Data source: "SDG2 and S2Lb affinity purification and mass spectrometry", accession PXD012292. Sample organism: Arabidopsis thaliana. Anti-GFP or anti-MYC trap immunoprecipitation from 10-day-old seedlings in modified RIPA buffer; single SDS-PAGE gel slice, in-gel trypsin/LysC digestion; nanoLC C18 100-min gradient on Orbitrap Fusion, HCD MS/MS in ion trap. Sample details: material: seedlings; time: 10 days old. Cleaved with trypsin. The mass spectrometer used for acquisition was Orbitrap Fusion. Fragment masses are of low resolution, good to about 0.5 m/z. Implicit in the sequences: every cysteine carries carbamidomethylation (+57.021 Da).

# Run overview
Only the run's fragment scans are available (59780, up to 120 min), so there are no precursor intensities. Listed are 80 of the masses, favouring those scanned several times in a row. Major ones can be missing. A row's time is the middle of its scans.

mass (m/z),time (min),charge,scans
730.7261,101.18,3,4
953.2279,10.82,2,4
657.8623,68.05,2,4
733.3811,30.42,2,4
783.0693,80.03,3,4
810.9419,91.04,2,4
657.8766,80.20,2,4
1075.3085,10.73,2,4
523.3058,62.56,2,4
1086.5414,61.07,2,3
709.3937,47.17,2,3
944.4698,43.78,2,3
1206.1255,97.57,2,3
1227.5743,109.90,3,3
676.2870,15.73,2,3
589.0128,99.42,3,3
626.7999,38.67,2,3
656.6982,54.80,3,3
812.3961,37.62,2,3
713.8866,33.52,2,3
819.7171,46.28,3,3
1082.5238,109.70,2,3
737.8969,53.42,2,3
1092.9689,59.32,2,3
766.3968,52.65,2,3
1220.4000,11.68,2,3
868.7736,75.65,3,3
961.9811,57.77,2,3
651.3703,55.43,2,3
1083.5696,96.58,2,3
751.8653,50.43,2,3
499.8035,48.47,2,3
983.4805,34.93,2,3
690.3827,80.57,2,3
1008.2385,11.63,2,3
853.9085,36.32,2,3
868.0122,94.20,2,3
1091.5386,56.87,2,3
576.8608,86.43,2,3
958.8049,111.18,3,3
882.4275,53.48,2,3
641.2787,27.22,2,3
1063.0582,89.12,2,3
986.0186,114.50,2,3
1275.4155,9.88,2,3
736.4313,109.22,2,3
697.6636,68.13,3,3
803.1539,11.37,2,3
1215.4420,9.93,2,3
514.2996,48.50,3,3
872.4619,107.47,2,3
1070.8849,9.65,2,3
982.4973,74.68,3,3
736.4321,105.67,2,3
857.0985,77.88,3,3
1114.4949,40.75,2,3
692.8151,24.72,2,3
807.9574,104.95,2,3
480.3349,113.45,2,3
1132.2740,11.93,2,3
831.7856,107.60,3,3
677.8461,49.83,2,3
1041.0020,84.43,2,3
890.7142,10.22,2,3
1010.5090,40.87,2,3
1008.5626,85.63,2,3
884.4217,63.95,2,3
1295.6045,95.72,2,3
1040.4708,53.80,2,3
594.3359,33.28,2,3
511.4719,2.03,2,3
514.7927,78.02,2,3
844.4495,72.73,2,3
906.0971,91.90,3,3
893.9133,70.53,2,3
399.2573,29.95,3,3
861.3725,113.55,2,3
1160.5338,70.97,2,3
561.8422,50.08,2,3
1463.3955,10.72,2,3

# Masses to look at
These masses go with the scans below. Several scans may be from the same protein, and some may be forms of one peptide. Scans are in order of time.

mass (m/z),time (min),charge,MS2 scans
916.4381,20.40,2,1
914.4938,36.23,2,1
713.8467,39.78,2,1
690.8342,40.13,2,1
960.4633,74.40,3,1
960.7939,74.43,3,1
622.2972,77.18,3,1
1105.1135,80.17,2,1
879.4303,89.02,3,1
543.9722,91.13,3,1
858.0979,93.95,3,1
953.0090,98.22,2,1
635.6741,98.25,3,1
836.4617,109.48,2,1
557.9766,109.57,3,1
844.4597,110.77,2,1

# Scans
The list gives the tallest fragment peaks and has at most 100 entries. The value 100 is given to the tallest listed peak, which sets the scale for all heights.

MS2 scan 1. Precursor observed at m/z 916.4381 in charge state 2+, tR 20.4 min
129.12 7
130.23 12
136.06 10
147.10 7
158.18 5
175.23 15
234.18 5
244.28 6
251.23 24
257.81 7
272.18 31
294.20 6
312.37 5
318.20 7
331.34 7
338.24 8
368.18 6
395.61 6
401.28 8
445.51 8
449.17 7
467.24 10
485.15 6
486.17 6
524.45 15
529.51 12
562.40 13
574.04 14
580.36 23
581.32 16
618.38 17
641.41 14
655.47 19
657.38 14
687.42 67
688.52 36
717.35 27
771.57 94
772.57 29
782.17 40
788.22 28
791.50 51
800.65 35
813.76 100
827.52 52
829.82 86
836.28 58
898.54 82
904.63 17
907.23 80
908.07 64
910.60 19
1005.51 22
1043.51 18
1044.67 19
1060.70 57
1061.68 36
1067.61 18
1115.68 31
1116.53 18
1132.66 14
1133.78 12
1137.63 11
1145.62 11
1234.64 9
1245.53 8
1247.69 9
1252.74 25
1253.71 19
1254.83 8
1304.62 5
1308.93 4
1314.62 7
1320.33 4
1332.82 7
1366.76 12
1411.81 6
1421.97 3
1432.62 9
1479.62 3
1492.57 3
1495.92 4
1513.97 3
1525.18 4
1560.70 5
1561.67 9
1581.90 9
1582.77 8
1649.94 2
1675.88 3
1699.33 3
Sequences that fit:
1. LHSELHAEDGNEVEPR	very likely
What each peak is:
175.23 → y1
272.18 → y2
401.28 → y3
800.65 → y7
1044.67 → y9
1115.68 → y10
1252.74 → y11
1581.90 → y14
791.50 → y14^2
251.23 → b2
338.24 → b3
467.24 → b4
580.36 → b5
717.35 → b6
1332.82 → b12
1560.70 → b14
829.82 → b15^2
158.18 → y1-17
1234.64 → y11-18
234.18 → b2-17
562.40 → b5-18
1314.62 → b12-18
1304.62 → a12
907.23 → p-18^2
1116.53 → y10 M+1
1253.71 → y11 M+1
1582.77 → y14 M+1

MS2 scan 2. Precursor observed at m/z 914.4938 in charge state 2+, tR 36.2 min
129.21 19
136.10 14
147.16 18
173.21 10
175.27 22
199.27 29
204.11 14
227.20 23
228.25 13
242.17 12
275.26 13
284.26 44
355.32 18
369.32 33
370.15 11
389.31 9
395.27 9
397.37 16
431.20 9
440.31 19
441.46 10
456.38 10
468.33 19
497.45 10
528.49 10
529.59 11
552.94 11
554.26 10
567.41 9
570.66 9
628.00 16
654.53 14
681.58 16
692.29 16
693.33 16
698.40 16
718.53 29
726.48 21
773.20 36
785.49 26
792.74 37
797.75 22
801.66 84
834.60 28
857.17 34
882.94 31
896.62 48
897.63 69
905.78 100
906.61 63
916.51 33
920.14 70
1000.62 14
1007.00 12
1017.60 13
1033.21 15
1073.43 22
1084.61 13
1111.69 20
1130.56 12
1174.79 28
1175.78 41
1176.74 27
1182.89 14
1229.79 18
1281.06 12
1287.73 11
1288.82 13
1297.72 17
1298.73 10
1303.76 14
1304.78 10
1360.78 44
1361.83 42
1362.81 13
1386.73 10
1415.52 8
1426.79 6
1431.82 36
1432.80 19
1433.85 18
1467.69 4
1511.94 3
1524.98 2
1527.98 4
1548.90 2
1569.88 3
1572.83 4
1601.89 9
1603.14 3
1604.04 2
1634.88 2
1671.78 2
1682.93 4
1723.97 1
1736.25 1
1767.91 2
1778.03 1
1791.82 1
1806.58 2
Sequences that fit:
1. LIGLAGETNIQGEEQKK	near certain
What each peak is:
147.16 → y1
275.26 → y2
718.53 → y6
1073.43 → y9
1174.79 → y10
1303.76 → y11
1360.78 → y12
1431.82 → y13
773.20 → y14^2
1601.89 → y15
801.66 → y15^2
227.20 → b2
284.26 → b3
397.37 → b4
468.33 → b5
654.53 → b7
129.21 → y1-18
1527.98 → y14-17
792.74 → y15-18^2
199.27 → a2
369.32 → a4
440.31 → a5
497.45 → a6
905.78 → p-18^2
1304.78 → y11 M+1
1361.83 → y12 M+1
1432.80 → y13 M+1

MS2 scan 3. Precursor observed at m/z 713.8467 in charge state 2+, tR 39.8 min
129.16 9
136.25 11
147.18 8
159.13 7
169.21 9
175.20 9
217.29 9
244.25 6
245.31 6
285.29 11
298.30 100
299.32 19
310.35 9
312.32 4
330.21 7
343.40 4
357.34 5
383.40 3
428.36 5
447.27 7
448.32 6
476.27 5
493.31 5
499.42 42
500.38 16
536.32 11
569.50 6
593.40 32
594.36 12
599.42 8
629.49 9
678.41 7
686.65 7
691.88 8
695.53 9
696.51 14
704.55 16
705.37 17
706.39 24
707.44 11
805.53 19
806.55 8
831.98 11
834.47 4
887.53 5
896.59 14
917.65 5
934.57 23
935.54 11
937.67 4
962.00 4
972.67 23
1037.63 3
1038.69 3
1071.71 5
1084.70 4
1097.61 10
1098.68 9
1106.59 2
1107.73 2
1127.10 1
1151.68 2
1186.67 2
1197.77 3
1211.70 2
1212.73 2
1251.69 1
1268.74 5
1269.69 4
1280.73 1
Sequences that fit:
1. ASGNYEVLGPEYK	near certain
What each peak is:
147.18 → y1
310.35 → y2
536.32 → y4
593.40 → y5
706.39 → y6
805.53 → y7
934.57 → y8
1097.61 → y9
1211.70 → y10
1268.74 → y11
678.41 → y12^2
159.13 → b2
330.21 → b4
493.31 → b5
834.47 → b8
1280.73 → b12
129.16 → y1-18
917.65 → y8-17
1251.69 → y11-17
312.32 → b4-18
476.27 → b5-17
136.25 → Imm-Y
594.36 → y5 M+1
707.44 → y6 M+1
806.55 → y7 M+1
935.54 → y8 M+1
1212.73 → y10 M+1
1269.69 → y11 M+1

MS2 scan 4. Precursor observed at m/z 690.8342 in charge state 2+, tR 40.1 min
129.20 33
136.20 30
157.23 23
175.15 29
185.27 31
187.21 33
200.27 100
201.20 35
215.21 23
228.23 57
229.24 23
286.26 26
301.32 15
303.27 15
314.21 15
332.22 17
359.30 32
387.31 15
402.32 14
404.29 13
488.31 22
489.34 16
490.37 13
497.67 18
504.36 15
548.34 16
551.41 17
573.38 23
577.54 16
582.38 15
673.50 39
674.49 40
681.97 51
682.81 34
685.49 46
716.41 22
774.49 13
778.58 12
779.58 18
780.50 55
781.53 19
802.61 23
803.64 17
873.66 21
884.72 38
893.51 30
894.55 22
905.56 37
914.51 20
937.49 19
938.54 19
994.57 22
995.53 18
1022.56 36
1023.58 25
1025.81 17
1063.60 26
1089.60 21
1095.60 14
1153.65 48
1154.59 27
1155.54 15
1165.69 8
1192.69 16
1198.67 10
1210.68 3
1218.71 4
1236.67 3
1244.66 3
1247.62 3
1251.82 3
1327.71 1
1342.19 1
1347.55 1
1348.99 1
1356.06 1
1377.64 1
Sequences that fit:
1. NIMEITQM(ox)TGAR	near certain
What each peak is:
175.15 → y1
303.27 → y3
404.29 → y4
551.41 → y5
780.50 → y7
893.51 → y8
1022.56 → y9
1153.65 → y10
577.54 → y10^2
228.23 → b2
359.30 → b3
488.31 → b4
157.23 → y1-18
286.26 → y3-17
387.31 → y4-17
200.27 → a2
573.38 → a5
681.97 → p-18^2
781.53 → y7 M+1
894.55 → y8 M+1
1023.58 → y9 M+1
1154.59 → y10 M+1

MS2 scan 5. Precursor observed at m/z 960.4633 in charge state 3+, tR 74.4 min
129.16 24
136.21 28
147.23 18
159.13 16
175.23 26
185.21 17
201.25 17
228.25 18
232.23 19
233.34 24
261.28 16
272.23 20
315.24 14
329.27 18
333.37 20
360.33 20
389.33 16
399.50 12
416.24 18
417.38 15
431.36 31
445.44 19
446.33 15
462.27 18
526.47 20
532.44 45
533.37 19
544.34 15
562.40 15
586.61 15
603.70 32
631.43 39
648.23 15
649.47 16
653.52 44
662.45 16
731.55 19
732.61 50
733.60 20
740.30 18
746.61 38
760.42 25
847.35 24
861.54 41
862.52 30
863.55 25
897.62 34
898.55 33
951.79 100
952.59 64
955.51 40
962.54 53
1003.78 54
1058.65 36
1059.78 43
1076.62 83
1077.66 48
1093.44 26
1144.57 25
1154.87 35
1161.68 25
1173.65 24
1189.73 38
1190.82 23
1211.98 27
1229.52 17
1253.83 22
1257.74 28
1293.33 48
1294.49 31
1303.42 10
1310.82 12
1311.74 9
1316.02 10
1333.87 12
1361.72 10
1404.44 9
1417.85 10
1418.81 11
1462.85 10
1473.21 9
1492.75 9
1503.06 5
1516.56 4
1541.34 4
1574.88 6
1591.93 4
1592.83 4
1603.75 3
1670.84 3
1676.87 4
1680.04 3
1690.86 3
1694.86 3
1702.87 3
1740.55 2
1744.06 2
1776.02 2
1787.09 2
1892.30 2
Sequences that fit:
1. FNAEQGISSINDGEEVLNTETVTAQGR	near certain
What each peak is:
175.23 → y1
232.23 → y2
360.33 → y3
431.36 → y4
532.44 → y5
631.43 → y6
732.61 → y7
861.54 → y8
962.54 → y9
1076.62 → y10
1189.73 → y11
1417.85 → y13
1603.75 → y15
333.37 → b3
462.27 → b4
760.42 → b7
847.35 → b8
1161.68 → b11
1462.85 → b14
1591.93 → b15
1690.86 → b16
1058.65 → y10-18
315.24 → b3-18
1144.57 → b11-17
1574.88 → b15-17
562.40 → a5
1776.02 → a17
533.37 → y5 M+1
733.60 → y7 M+1
1077.66 → y10 M+1
1190.82 → y11 M+1
1418.81 → y13 M+1
1592.83 → b15 M+1

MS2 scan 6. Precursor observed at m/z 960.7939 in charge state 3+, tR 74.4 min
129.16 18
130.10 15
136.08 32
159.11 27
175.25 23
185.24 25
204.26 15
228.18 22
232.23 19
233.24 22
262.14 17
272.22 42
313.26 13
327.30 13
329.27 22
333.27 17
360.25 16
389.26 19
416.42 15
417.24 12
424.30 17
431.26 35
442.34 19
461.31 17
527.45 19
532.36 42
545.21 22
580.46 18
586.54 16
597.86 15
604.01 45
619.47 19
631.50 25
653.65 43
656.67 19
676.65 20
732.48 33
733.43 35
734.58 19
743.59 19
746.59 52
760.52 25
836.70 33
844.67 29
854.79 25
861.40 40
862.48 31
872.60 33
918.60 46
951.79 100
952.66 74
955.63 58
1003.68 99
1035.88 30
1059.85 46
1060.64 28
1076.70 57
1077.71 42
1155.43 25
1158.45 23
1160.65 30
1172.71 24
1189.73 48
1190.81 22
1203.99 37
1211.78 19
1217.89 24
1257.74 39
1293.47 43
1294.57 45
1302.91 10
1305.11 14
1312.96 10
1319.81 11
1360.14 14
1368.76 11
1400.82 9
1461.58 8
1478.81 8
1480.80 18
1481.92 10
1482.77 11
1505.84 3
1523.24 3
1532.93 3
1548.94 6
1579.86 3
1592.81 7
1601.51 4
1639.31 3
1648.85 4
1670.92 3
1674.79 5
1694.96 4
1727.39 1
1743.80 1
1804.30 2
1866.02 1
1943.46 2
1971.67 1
Sequences that fit:
1. FNAEQGISSINDGEEVLNTETVTAQGR selected as M+1	very likely
What each peak is:
175.25 → y1
232.23 → y2
360.25 → y3
431.26 → y4
532.36 → y5
631.50 → y6
732.48 → y7
861.40 → y8
1076.70 → y10
1189.73 → y11
262.14 → b2
333.27 → b3
760.52 → b7
424.30 → b8^2
1172.71 → y11-17
1077.71 → y10 M+1
1190.81 → y11 M+1

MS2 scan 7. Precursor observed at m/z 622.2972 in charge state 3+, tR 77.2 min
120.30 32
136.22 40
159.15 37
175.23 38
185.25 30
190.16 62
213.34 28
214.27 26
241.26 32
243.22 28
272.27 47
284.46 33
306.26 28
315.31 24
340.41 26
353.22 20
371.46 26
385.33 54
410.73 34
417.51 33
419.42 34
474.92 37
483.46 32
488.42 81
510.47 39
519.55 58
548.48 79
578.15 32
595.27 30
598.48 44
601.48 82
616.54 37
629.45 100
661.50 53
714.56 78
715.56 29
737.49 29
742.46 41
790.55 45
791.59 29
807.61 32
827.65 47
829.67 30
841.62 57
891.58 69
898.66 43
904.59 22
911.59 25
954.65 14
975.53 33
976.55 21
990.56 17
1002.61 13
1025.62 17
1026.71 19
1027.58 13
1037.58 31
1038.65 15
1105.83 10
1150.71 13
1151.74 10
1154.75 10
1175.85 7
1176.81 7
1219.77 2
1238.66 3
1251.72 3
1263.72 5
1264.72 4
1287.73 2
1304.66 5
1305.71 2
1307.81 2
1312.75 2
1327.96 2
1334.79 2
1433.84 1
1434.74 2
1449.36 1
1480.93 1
Sequences that fit:
1. (ac)-M(ox)QNEEGQVTELYIPR	near certain
What each peak is:
175.23 → y1
272.27 → y2
385.33 → y3
548.48 → y4
661.50 → y5
790.55 → y6
891.58 → y7
990.56 → y8
1175.85 → y10
1304.66 → y11
1433.84 → y12
190.16 → b1
1287.73 → y11-17
829.67 → y14-18^2
616.54 → p-18^3
136.22 → Imm-Y
791.59 → y6 M+1
1305.71 → y11 M+1

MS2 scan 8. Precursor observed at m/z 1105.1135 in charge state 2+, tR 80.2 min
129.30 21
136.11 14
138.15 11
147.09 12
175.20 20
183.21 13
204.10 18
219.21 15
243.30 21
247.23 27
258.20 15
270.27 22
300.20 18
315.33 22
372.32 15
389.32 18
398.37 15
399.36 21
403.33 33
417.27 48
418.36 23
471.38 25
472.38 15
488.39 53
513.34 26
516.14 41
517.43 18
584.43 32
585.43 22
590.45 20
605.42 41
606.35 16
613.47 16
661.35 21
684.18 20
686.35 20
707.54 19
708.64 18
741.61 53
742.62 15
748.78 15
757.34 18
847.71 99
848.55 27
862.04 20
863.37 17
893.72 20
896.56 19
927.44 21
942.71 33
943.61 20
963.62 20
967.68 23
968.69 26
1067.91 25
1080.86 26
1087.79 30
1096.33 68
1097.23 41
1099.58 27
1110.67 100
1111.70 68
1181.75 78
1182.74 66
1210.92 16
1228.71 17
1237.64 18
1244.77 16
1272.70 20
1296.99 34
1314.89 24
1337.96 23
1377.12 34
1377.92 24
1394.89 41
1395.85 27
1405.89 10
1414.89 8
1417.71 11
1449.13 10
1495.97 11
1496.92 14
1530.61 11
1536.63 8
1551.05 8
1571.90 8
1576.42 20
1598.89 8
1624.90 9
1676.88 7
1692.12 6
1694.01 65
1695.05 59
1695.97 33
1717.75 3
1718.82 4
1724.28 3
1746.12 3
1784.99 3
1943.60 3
Sequences that fit:
1. VFVGLPTTGGVAPAPAIAATEAKA	near certain
What each peak is:
418.36 → y4
590.45 → y6
661.35 → y7
942.71 → y10
1110.67 → y12
1181.75 → y13
1337.96 → y15
1394.89 → y16
1495.97 → y17
748.78 → y17^2
1694.01 → y19
847.71 → y19^2
247.23 → b2
403.33 → b4
613.47 → b6
1099.58 → b12
1676.88 → y19-17
219.21 → a2
488.39 → a5
1096.33 → p-18^2
943.61 → y10 M+1
1111.70 → y12 M+1
1182.74 → y13 M+1
1395.85 → y16 M+1
1695.05 → y19 M+1

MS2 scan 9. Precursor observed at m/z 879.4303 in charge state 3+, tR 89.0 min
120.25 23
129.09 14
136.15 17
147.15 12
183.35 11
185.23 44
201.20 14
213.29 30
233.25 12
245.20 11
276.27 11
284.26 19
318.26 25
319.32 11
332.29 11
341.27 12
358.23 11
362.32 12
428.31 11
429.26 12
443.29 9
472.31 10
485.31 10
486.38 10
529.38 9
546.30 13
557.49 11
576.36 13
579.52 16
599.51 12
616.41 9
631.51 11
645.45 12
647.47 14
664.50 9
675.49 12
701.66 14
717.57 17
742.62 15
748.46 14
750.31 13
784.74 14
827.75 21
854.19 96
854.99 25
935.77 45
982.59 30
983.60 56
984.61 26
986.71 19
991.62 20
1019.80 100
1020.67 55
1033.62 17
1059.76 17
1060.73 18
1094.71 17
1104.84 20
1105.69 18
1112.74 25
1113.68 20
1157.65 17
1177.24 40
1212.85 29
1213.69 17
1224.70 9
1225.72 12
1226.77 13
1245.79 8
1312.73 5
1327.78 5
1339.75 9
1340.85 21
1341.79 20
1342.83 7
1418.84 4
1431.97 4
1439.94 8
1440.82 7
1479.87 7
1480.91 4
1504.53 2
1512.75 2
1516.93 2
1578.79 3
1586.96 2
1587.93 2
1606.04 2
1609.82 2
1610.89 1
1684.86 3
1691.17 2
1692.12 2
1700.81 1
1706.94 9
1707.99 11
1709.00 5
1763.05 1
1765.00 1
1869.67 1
Sequences that fit:
1. (ac)-GLAGSGNPAYPGGPFFNPLGFGKDEK	likely
What each peak is:
147.15 → y1
276.27 → y2
576.36 → y5
362.32 → y6^2
1104.84 → y10
748.46 → y13^2
1609.82 → y15
1706.94 → y16
854.19 → y16^2
935.77 → y17^2
1019.80 → y19^2
1177.24 → y23^2
1212.85 → y24^2
213.29 → b2
284.26 → b3
341.27 → b4
428.31 → b5
485.31 → b6
599.51 → b7
1059.76 → b22^2
1245.79 → b25^2
185.23 → a2
120.25 → Imm-F
136.15 → Imm-Y
1610.89 → y15 M+1
1707.99 → y16 M+1

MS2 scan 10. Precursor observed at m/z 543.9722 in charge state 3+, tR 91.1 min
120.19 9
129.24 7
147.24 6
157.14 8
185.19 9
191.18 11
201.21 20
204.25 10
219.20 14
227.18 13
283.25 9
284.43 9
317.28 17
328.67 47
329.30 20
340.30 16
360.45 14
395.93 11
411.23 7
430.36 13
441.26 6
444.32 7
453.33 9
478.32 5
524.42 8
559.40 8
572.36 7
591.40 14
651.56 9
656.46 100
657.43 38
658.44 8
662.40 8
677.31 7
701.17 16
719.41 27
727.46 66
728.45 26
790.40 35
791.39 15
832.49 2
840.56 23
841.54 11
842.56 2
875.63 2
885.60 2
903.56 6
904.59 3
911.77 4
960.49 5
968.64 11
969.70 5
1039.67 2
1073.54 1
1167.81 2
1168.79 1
Sequences that fit:
1. FAMLGAAGAIAPEILGK	near certain
What each peak is:
147.24 → y1
204.25 → y2
317.28 → y3
430.36 → y4
559.40 → y5
656.46 → y6
328.67 → y6^2
727.46 → y7
840.56 → y8
911.77 → y9
968.64 → y10
1039.67 → y11
1167.81 → y13
219.20 → b2
591.40 → b6
662.40 → b7
719.41 → b8
360.45 → b8^2
790.40 → b9
395.93 → b9^2
903.56 → b10
129.24 → y1-18
201.21 → b2-18
885.60 → b10-18
191.18 → a2
120.19 → Imm-F
728.45 → y7 M+1
791.39 → b9 M+1
841.54 → y8 M+1
904.59 → b10 M+1
969.70 → y10 M+1
1168.79 → y13 M+1

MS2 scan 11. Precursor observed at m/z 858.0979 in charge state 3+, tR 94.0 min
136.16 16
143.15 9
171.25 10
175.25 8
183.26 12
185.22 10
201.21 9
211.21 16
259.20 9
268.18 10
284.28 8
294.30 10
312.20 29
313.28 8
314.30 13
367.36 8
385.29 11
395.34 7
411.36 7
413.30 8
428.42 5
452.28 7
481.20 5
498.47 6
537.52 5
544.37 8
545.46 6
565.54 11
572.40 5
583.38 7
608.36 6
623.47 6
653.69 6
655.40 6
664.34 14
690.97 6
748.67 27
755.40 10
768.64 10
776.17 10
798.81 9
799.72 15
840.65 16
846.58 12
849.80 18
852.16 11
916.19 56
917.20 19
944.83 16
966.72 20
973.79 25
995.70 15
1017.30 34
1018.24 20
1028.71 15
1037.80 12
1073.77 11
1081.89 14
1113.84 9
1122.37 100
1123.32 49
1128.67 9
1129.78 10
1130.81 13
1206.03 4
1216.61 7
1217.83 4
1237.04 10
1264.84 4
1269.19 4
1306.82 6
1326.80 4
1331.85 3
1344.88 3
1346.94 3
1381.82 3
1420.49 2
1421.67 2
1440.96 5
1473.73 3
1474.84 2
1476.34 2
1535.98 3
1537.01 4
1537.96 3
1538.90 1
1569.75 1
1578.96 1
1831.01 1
Sequences that fit: no reliable match

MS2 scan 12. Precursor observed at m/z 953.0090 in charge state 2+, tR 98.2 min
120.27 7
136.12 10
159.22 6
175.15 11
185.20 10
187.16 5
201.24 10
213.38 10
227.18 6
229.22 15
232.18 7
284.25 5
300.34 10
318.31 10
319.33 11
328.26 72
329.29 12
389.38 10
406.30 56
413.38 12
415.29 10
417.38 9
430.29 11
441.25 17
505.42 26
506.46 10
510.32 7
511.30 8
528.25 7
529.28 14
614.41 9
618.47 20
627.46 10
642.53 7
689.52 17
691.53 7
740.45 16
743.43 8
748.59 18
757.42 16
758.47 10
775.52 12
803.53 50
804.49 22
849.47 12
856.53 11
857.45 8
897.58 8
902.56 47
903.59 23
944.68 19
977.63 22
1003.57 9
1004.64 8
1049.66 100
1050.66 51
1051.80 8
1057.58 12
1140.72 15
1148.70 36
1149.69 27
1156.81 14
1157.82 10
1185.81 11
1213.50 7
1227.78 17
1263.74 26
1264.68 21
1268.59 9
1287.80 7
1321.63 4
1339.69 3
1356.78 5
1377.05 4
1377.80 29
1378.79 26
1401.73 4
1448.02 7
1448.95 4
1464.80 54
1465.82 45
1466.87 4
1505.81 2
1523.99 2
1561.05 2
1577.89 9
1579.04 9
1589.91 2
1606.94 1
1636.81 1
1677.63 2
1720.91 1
Sequences that fit:
1. LDVLSNDVFVNALVSSGR	near certain
What each peak is:
175.15 → y1
232.18 → y2
319.33 → y3
406.30 → y4
505.42 → y5
618.47 → y6
689.52 → y7
803.53 → y8
902.56 → y9
1049.66 → y10
1148.70 → y11
1263.74 → y12
1377.80 → y13
1464.80 → y14
1577.89 → y15
229.22 → b2
328.26 → b3
441.25 → b4
528.25 → b5
642.53 → b6
757.42 → b7
856.53 → b8
1003.57 → b9
1287.80 → b12
510.32 → b5-18
511.30 → b5-17
740.45 → b7-17
201.24 → a2
300.34 → a3
413.38 → a4
614.41 → a6
120.27 → Imm-F
506.46 → y5 M+1
804.49 → y8 M+1
857.45 → b8 M+1
903.59 → y9 M+1
1050.66 → y10 M+1
1149.69 → y11 M+1
1264.68 → y12 M+1
1378.79 → y13 M+1
1465.82 → y14 M+1
1579.04 → y15 M+1

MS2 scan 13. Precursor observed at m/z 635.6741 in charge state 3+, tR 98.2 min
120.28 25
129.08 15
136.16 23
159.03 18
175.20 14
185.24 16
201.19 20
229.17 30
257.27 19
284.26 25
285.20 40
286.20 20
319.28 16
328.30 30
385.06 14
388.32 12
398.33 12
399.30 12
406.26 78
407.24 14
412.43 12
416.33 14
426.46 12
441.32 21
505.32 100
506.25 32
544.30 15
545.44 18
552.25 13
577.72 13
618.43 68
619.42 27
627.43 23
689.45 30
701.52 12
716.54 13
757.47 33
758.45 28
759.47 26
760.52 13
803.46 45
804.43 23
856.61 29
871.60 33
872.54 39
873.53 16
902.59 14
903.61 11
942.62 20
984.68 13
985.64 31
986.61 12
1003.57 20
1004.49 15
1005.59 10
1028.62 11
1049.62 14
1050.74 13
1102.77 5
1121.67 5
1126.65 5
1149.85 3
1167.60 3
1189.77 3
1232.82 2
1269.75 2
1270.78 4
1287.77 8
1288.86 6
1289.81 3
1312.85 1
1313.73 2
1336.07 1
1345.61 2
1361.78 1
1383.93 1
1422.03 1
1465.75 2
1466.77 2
The same neutral mass as scan 12, at another charge and at about the same time. Recurring here: scan 12's y3, y4, y5, y6, y7, y8, y9 and y10.
Sequences that fit:
1. LDVLSNDVFVNALVSSGR	near certain
What each peak is:
175.20 → y1
319.28 → y3
406.26 → y4
505.32 → y5
618.43 → y6
689.45 → y7
803.46 → y8
902.59 → y9
1049.62 → y10
229.17 → b2
328.30 → b3
441.32 → b4
757.47 → b7
856.61 → b8
1003.57 → b9
1102.77 → b10
552.25 → b10^2
1287.77 → b12
388.32 → y4-18
1269.75 → b12-18
1270.78 → b12-17
201.19 → a2
120.28 → Imm-F
407.24 → y4 M+1
506.25 → y5 M+1
619.42 → y6 M+1
804.43 → y8 M+1
1004.49 → b9 M+1
1288.86 → b12 M+1

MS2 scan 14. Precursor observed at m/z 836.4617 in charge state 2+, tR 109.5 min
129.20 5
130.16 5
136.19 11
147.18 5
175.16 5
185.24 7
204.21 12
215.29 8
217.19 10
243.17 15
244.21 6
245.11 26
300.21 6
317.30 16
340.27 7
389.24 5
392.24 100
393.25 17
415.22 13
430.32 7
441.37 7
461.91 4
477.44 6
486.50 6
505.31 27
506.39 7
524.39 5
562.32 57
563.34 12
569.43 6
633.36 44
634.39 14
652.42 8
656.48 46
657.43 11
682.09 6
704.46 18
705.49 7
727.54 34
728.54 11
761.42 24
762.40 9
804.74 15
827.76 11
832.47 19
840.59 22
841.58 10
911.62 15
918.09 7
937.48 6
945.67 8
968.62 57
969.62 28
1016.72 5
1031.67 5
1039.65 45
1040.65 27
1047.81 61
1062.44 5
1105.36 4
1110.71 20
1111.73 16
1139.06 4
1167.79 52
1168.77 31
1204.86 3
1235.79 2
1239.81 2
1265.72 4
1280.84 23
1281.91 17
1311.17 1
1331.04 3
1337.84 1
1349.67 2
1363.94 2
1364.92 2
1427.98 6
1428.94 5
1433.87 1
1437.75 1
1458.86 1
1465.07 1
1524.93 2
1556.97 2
Against scan 10, this peptide measures about 42.01 Da heavier. Shared peaks include scan 10's y4, y6, y7, y8, y9, y10, y11 and y13. Moved by the same mass: scan 10's b6 to 633.36, b7 to 704.46, b8 to 761.42, b9 to 832.47, b10 to 945.67.
Sequences that fit:
1. (+26)-FAM(ox)LGAAGAIAPEILGK	very likely
What each peak is:
147.18 → y1
204.21 → y2
317.30 → y3
430.32 → y4
656.48 → y6
727.54 → y7
840.59 → y8
911.62 → y9
968.62 → y10
1039.65 → y11
1110.71 → y12
1167.79 → y13
1280.84 → y14
1427.98 → y15
245.11 → b2
392.24 → b3
505.31 → b4
562.32 → b5
633.36 → b6
704.46 → b7
761.42 → b8
832.47 → b9
945.67 → b10
1016.72 → b11
129.20 → y1-18
300.21 → y3-17
1337.84 → b14-18
217.19 → a2
477.44 → a4
827.76 → p-18^2
393.25 → b3 M+1
506.39 → b4 M+1
563.34 → b5 M+1
634.39 → b6 M+1
657.43 → y6 M+1
705.49 → b7 M+1
728.54 → y7 M+1
762.40 → b8 M+1
841.58 → y8 M+1
969.62 → y10 M+1
1040.65 → y11 M+1
1111.73 → y12 M+1
1168.77 → y13 M+1
1281.91 → y14 M+1
1428.94 → y15 M+1

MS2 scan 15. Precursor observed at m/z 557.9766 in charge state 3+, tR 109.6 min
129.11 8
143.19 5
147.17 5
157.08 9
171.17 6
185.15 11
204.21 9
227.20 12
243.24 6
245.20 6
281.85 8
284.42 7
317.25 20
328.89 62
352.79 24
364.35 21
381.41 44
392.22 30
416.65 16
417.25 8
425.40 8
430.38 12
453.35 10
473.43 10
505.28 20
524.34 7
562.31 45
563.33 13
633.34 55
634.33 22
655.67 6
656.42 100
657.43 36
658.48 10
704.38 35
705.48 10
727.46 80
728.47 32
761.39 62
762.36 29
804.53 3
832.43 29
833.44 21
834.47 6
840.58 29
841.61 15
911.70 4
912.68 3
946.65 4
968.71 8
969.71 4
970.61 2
Same neutral mass as scan 14, in a different charge state and at about the same time. The peaks in common include scan 14's y2, y3, y4, y6, y7, y8, y9 and y10.
Sequences that fit:
1. (+26)-FAM(ox)LGAAGAIAPEILGK	very likely
What each peak is:
147.17 → y1
204.21 → y2
317.25 → y3
430.38 → y4
656.42 → y6
328.89 → y6^2
727.46 → y7
840.58 → y8
911.70 → y9
968.71 → y10
245.20 → b2
392.22 → b3
505.28 → b4
562.31 → b5
633.34 → b6
704.38 → b7
352.79 → b7^2
761.39 → b8
381.41 → b8^2
832.43 → b9
416.65 → b9^2
473.43 → b10^2
129.11 → y1-18
227.20 → b2-18
364.35 → y7^2 or a3
563.33 → b5 M+1
634.33 → b6 M+1
657.43 → y6 M+1
705.48 → b7 M+1
728.47 → y7 M+1
762.36 → b8 M+1
841.61 → y8 M+1
969.71 → y10 M+1

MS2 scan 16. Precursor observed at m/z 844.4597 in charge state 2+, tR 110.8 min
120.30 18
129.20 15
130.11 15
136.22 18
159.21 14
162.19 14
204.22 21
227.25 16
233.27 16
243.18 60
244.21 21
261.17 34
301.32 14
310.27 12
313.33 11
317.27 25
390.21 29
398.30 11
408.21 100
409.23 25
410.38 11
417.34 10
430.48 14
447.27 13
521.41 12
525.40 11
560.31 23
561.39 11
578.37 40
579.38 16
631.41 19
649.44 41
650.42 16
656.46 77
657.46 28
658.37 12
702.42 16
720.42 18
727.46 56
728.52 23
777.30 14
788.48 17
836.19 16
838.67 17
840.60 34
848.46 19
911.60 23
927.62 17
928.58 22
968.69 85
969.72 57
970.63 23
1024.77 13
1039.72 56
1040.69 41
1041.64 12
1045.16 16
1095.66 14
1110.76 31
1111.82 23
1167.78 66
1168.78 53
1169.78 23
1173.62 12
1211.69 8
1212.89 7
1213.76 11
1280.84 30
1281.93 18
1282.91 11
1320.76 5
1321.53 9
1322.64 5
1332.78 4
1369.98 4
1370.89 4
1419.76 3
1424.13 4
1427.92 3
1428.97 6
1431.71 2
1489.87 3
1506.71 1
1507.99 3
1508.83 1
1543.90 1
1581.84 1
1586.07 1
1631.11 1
Against scan 14, this peptide measures about 16.00 Da heavier. The peaks in common include that scan's y8, y9, y10, y11, y12, y13, y14 and y15. Shifted by that mass: scan 14's b2 to 261.17, b3 to 408.21, b4 to 521.41, b5 to 578.37, b6 to 649.44.
Sequences that fit:
1. (ac)-FAM(ox)LGAAGAIAPEILGK	very likely
What each peak is:
204.22 → y2
317.27 → y3
430.48 → y4
656.46 → y6
727.46 → y7
840.60 → y8
911.60 → y9
968.69 → y10
1039.72 → y11
1110.76 → y12
1167.78 → y13
1280.84 → y14
1427.92 → y15
261.17 → b2
408.21 → b3
521.41 → b4
578.37 → b5
649.44 → b6
720.42 → b7
777.30 → b8
848.46 → b9
129.20 → y1-18
243.18 → b2-18
390.21 → b3-18
560.31 → b5-18
631.41 → b6-18
702.42 → b7-18
162.19 → a1
233.27 → a2
120.30 → Imm-F
409.23 → b3 M+1
561.39 → b5-18 M+1
579.38 → b5 M+1
650.42 → b6 M+1
657.46 → y6 M+1
728.52 → y7 M+1
969.72 → y10 M+1
1040.69 → y11 M+1
1111.82 → y12 M+1
1168.78 → y13 M+1
1281.93 → y14 M+1

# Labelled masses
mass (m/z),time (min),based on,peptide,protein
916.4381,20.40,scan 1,LHSELHAEDGNEVEPR,BTR1
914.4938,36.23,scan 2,LIGLAGETNIQGEEQKK,CYFBP
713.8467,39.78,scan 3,ASGNYEVLGPEYK,Uncharacterized protein (A0A654EBN1)
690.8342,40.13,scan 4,NIMEITQM(ox)TGAR,BTR1
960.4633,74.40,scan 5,FNAEQGISSINDGEEVLNTETVTAQGR,Uncharacterized protein (A0A654EBN1)
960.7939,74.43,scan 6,FNAEQGISSINDGEEVLNTETVTAQGR selected as M+1,Uncharacterized protein (A0A654EBN1)
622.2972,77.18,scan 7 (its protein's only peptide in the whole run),(ac)-M(ox)QNEEGQVTELYIPR,RPS21C (rests on one peptide)
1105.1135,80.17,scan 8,VFVGLPTTGGVAPAPAIAATEAKA,MPT3
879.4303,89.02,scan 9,(ac)-GLAGSGNPAYPGGPFFNPLGFGKDEK (uncertain),"LHCA3, if the peptide is right"
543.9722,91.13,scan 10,FAMLGAAGAIAPEILGK,LHCA3
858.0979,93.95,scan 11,unlabelled,-
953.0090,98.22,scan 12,LDVLSNDVFVNALVSSGR,CYFBP
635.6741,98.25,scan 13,LDVLSNDVFVNALVSSGR,CYFBP
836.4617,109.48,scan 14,(+26)-FAM(ox)LGAAGAIAPEILGK,LHCA3
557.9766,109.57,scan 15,(+26)-FAM(ox)LGAAGAIAPEILGK,LHCA3
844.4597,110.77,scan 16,(ac)-FAM(ox)LGAAGAIAPEILGK,LHCA3

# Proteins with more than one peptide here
- Scans 1 and 4: 2 peptides of Protein BTR1 (BTR1, Q9LZ82). These scans cover residues 105-120 and 255-266 of its 313 residues.
- Scans 2, 12 and 13: 2 peptides of Fructose-1,6-bisphosphatase, cytosolic (CYFBP, Q9MA79). These scans cover residues 59-93 of its 341 residues.
- Scans 3, 5 and 6: 2 peptides of Uncharacterized protein (AN1_LOCUS1855, A0A654EBN1). These scans cover residues 321-333 and 657-683 of its 958 residues.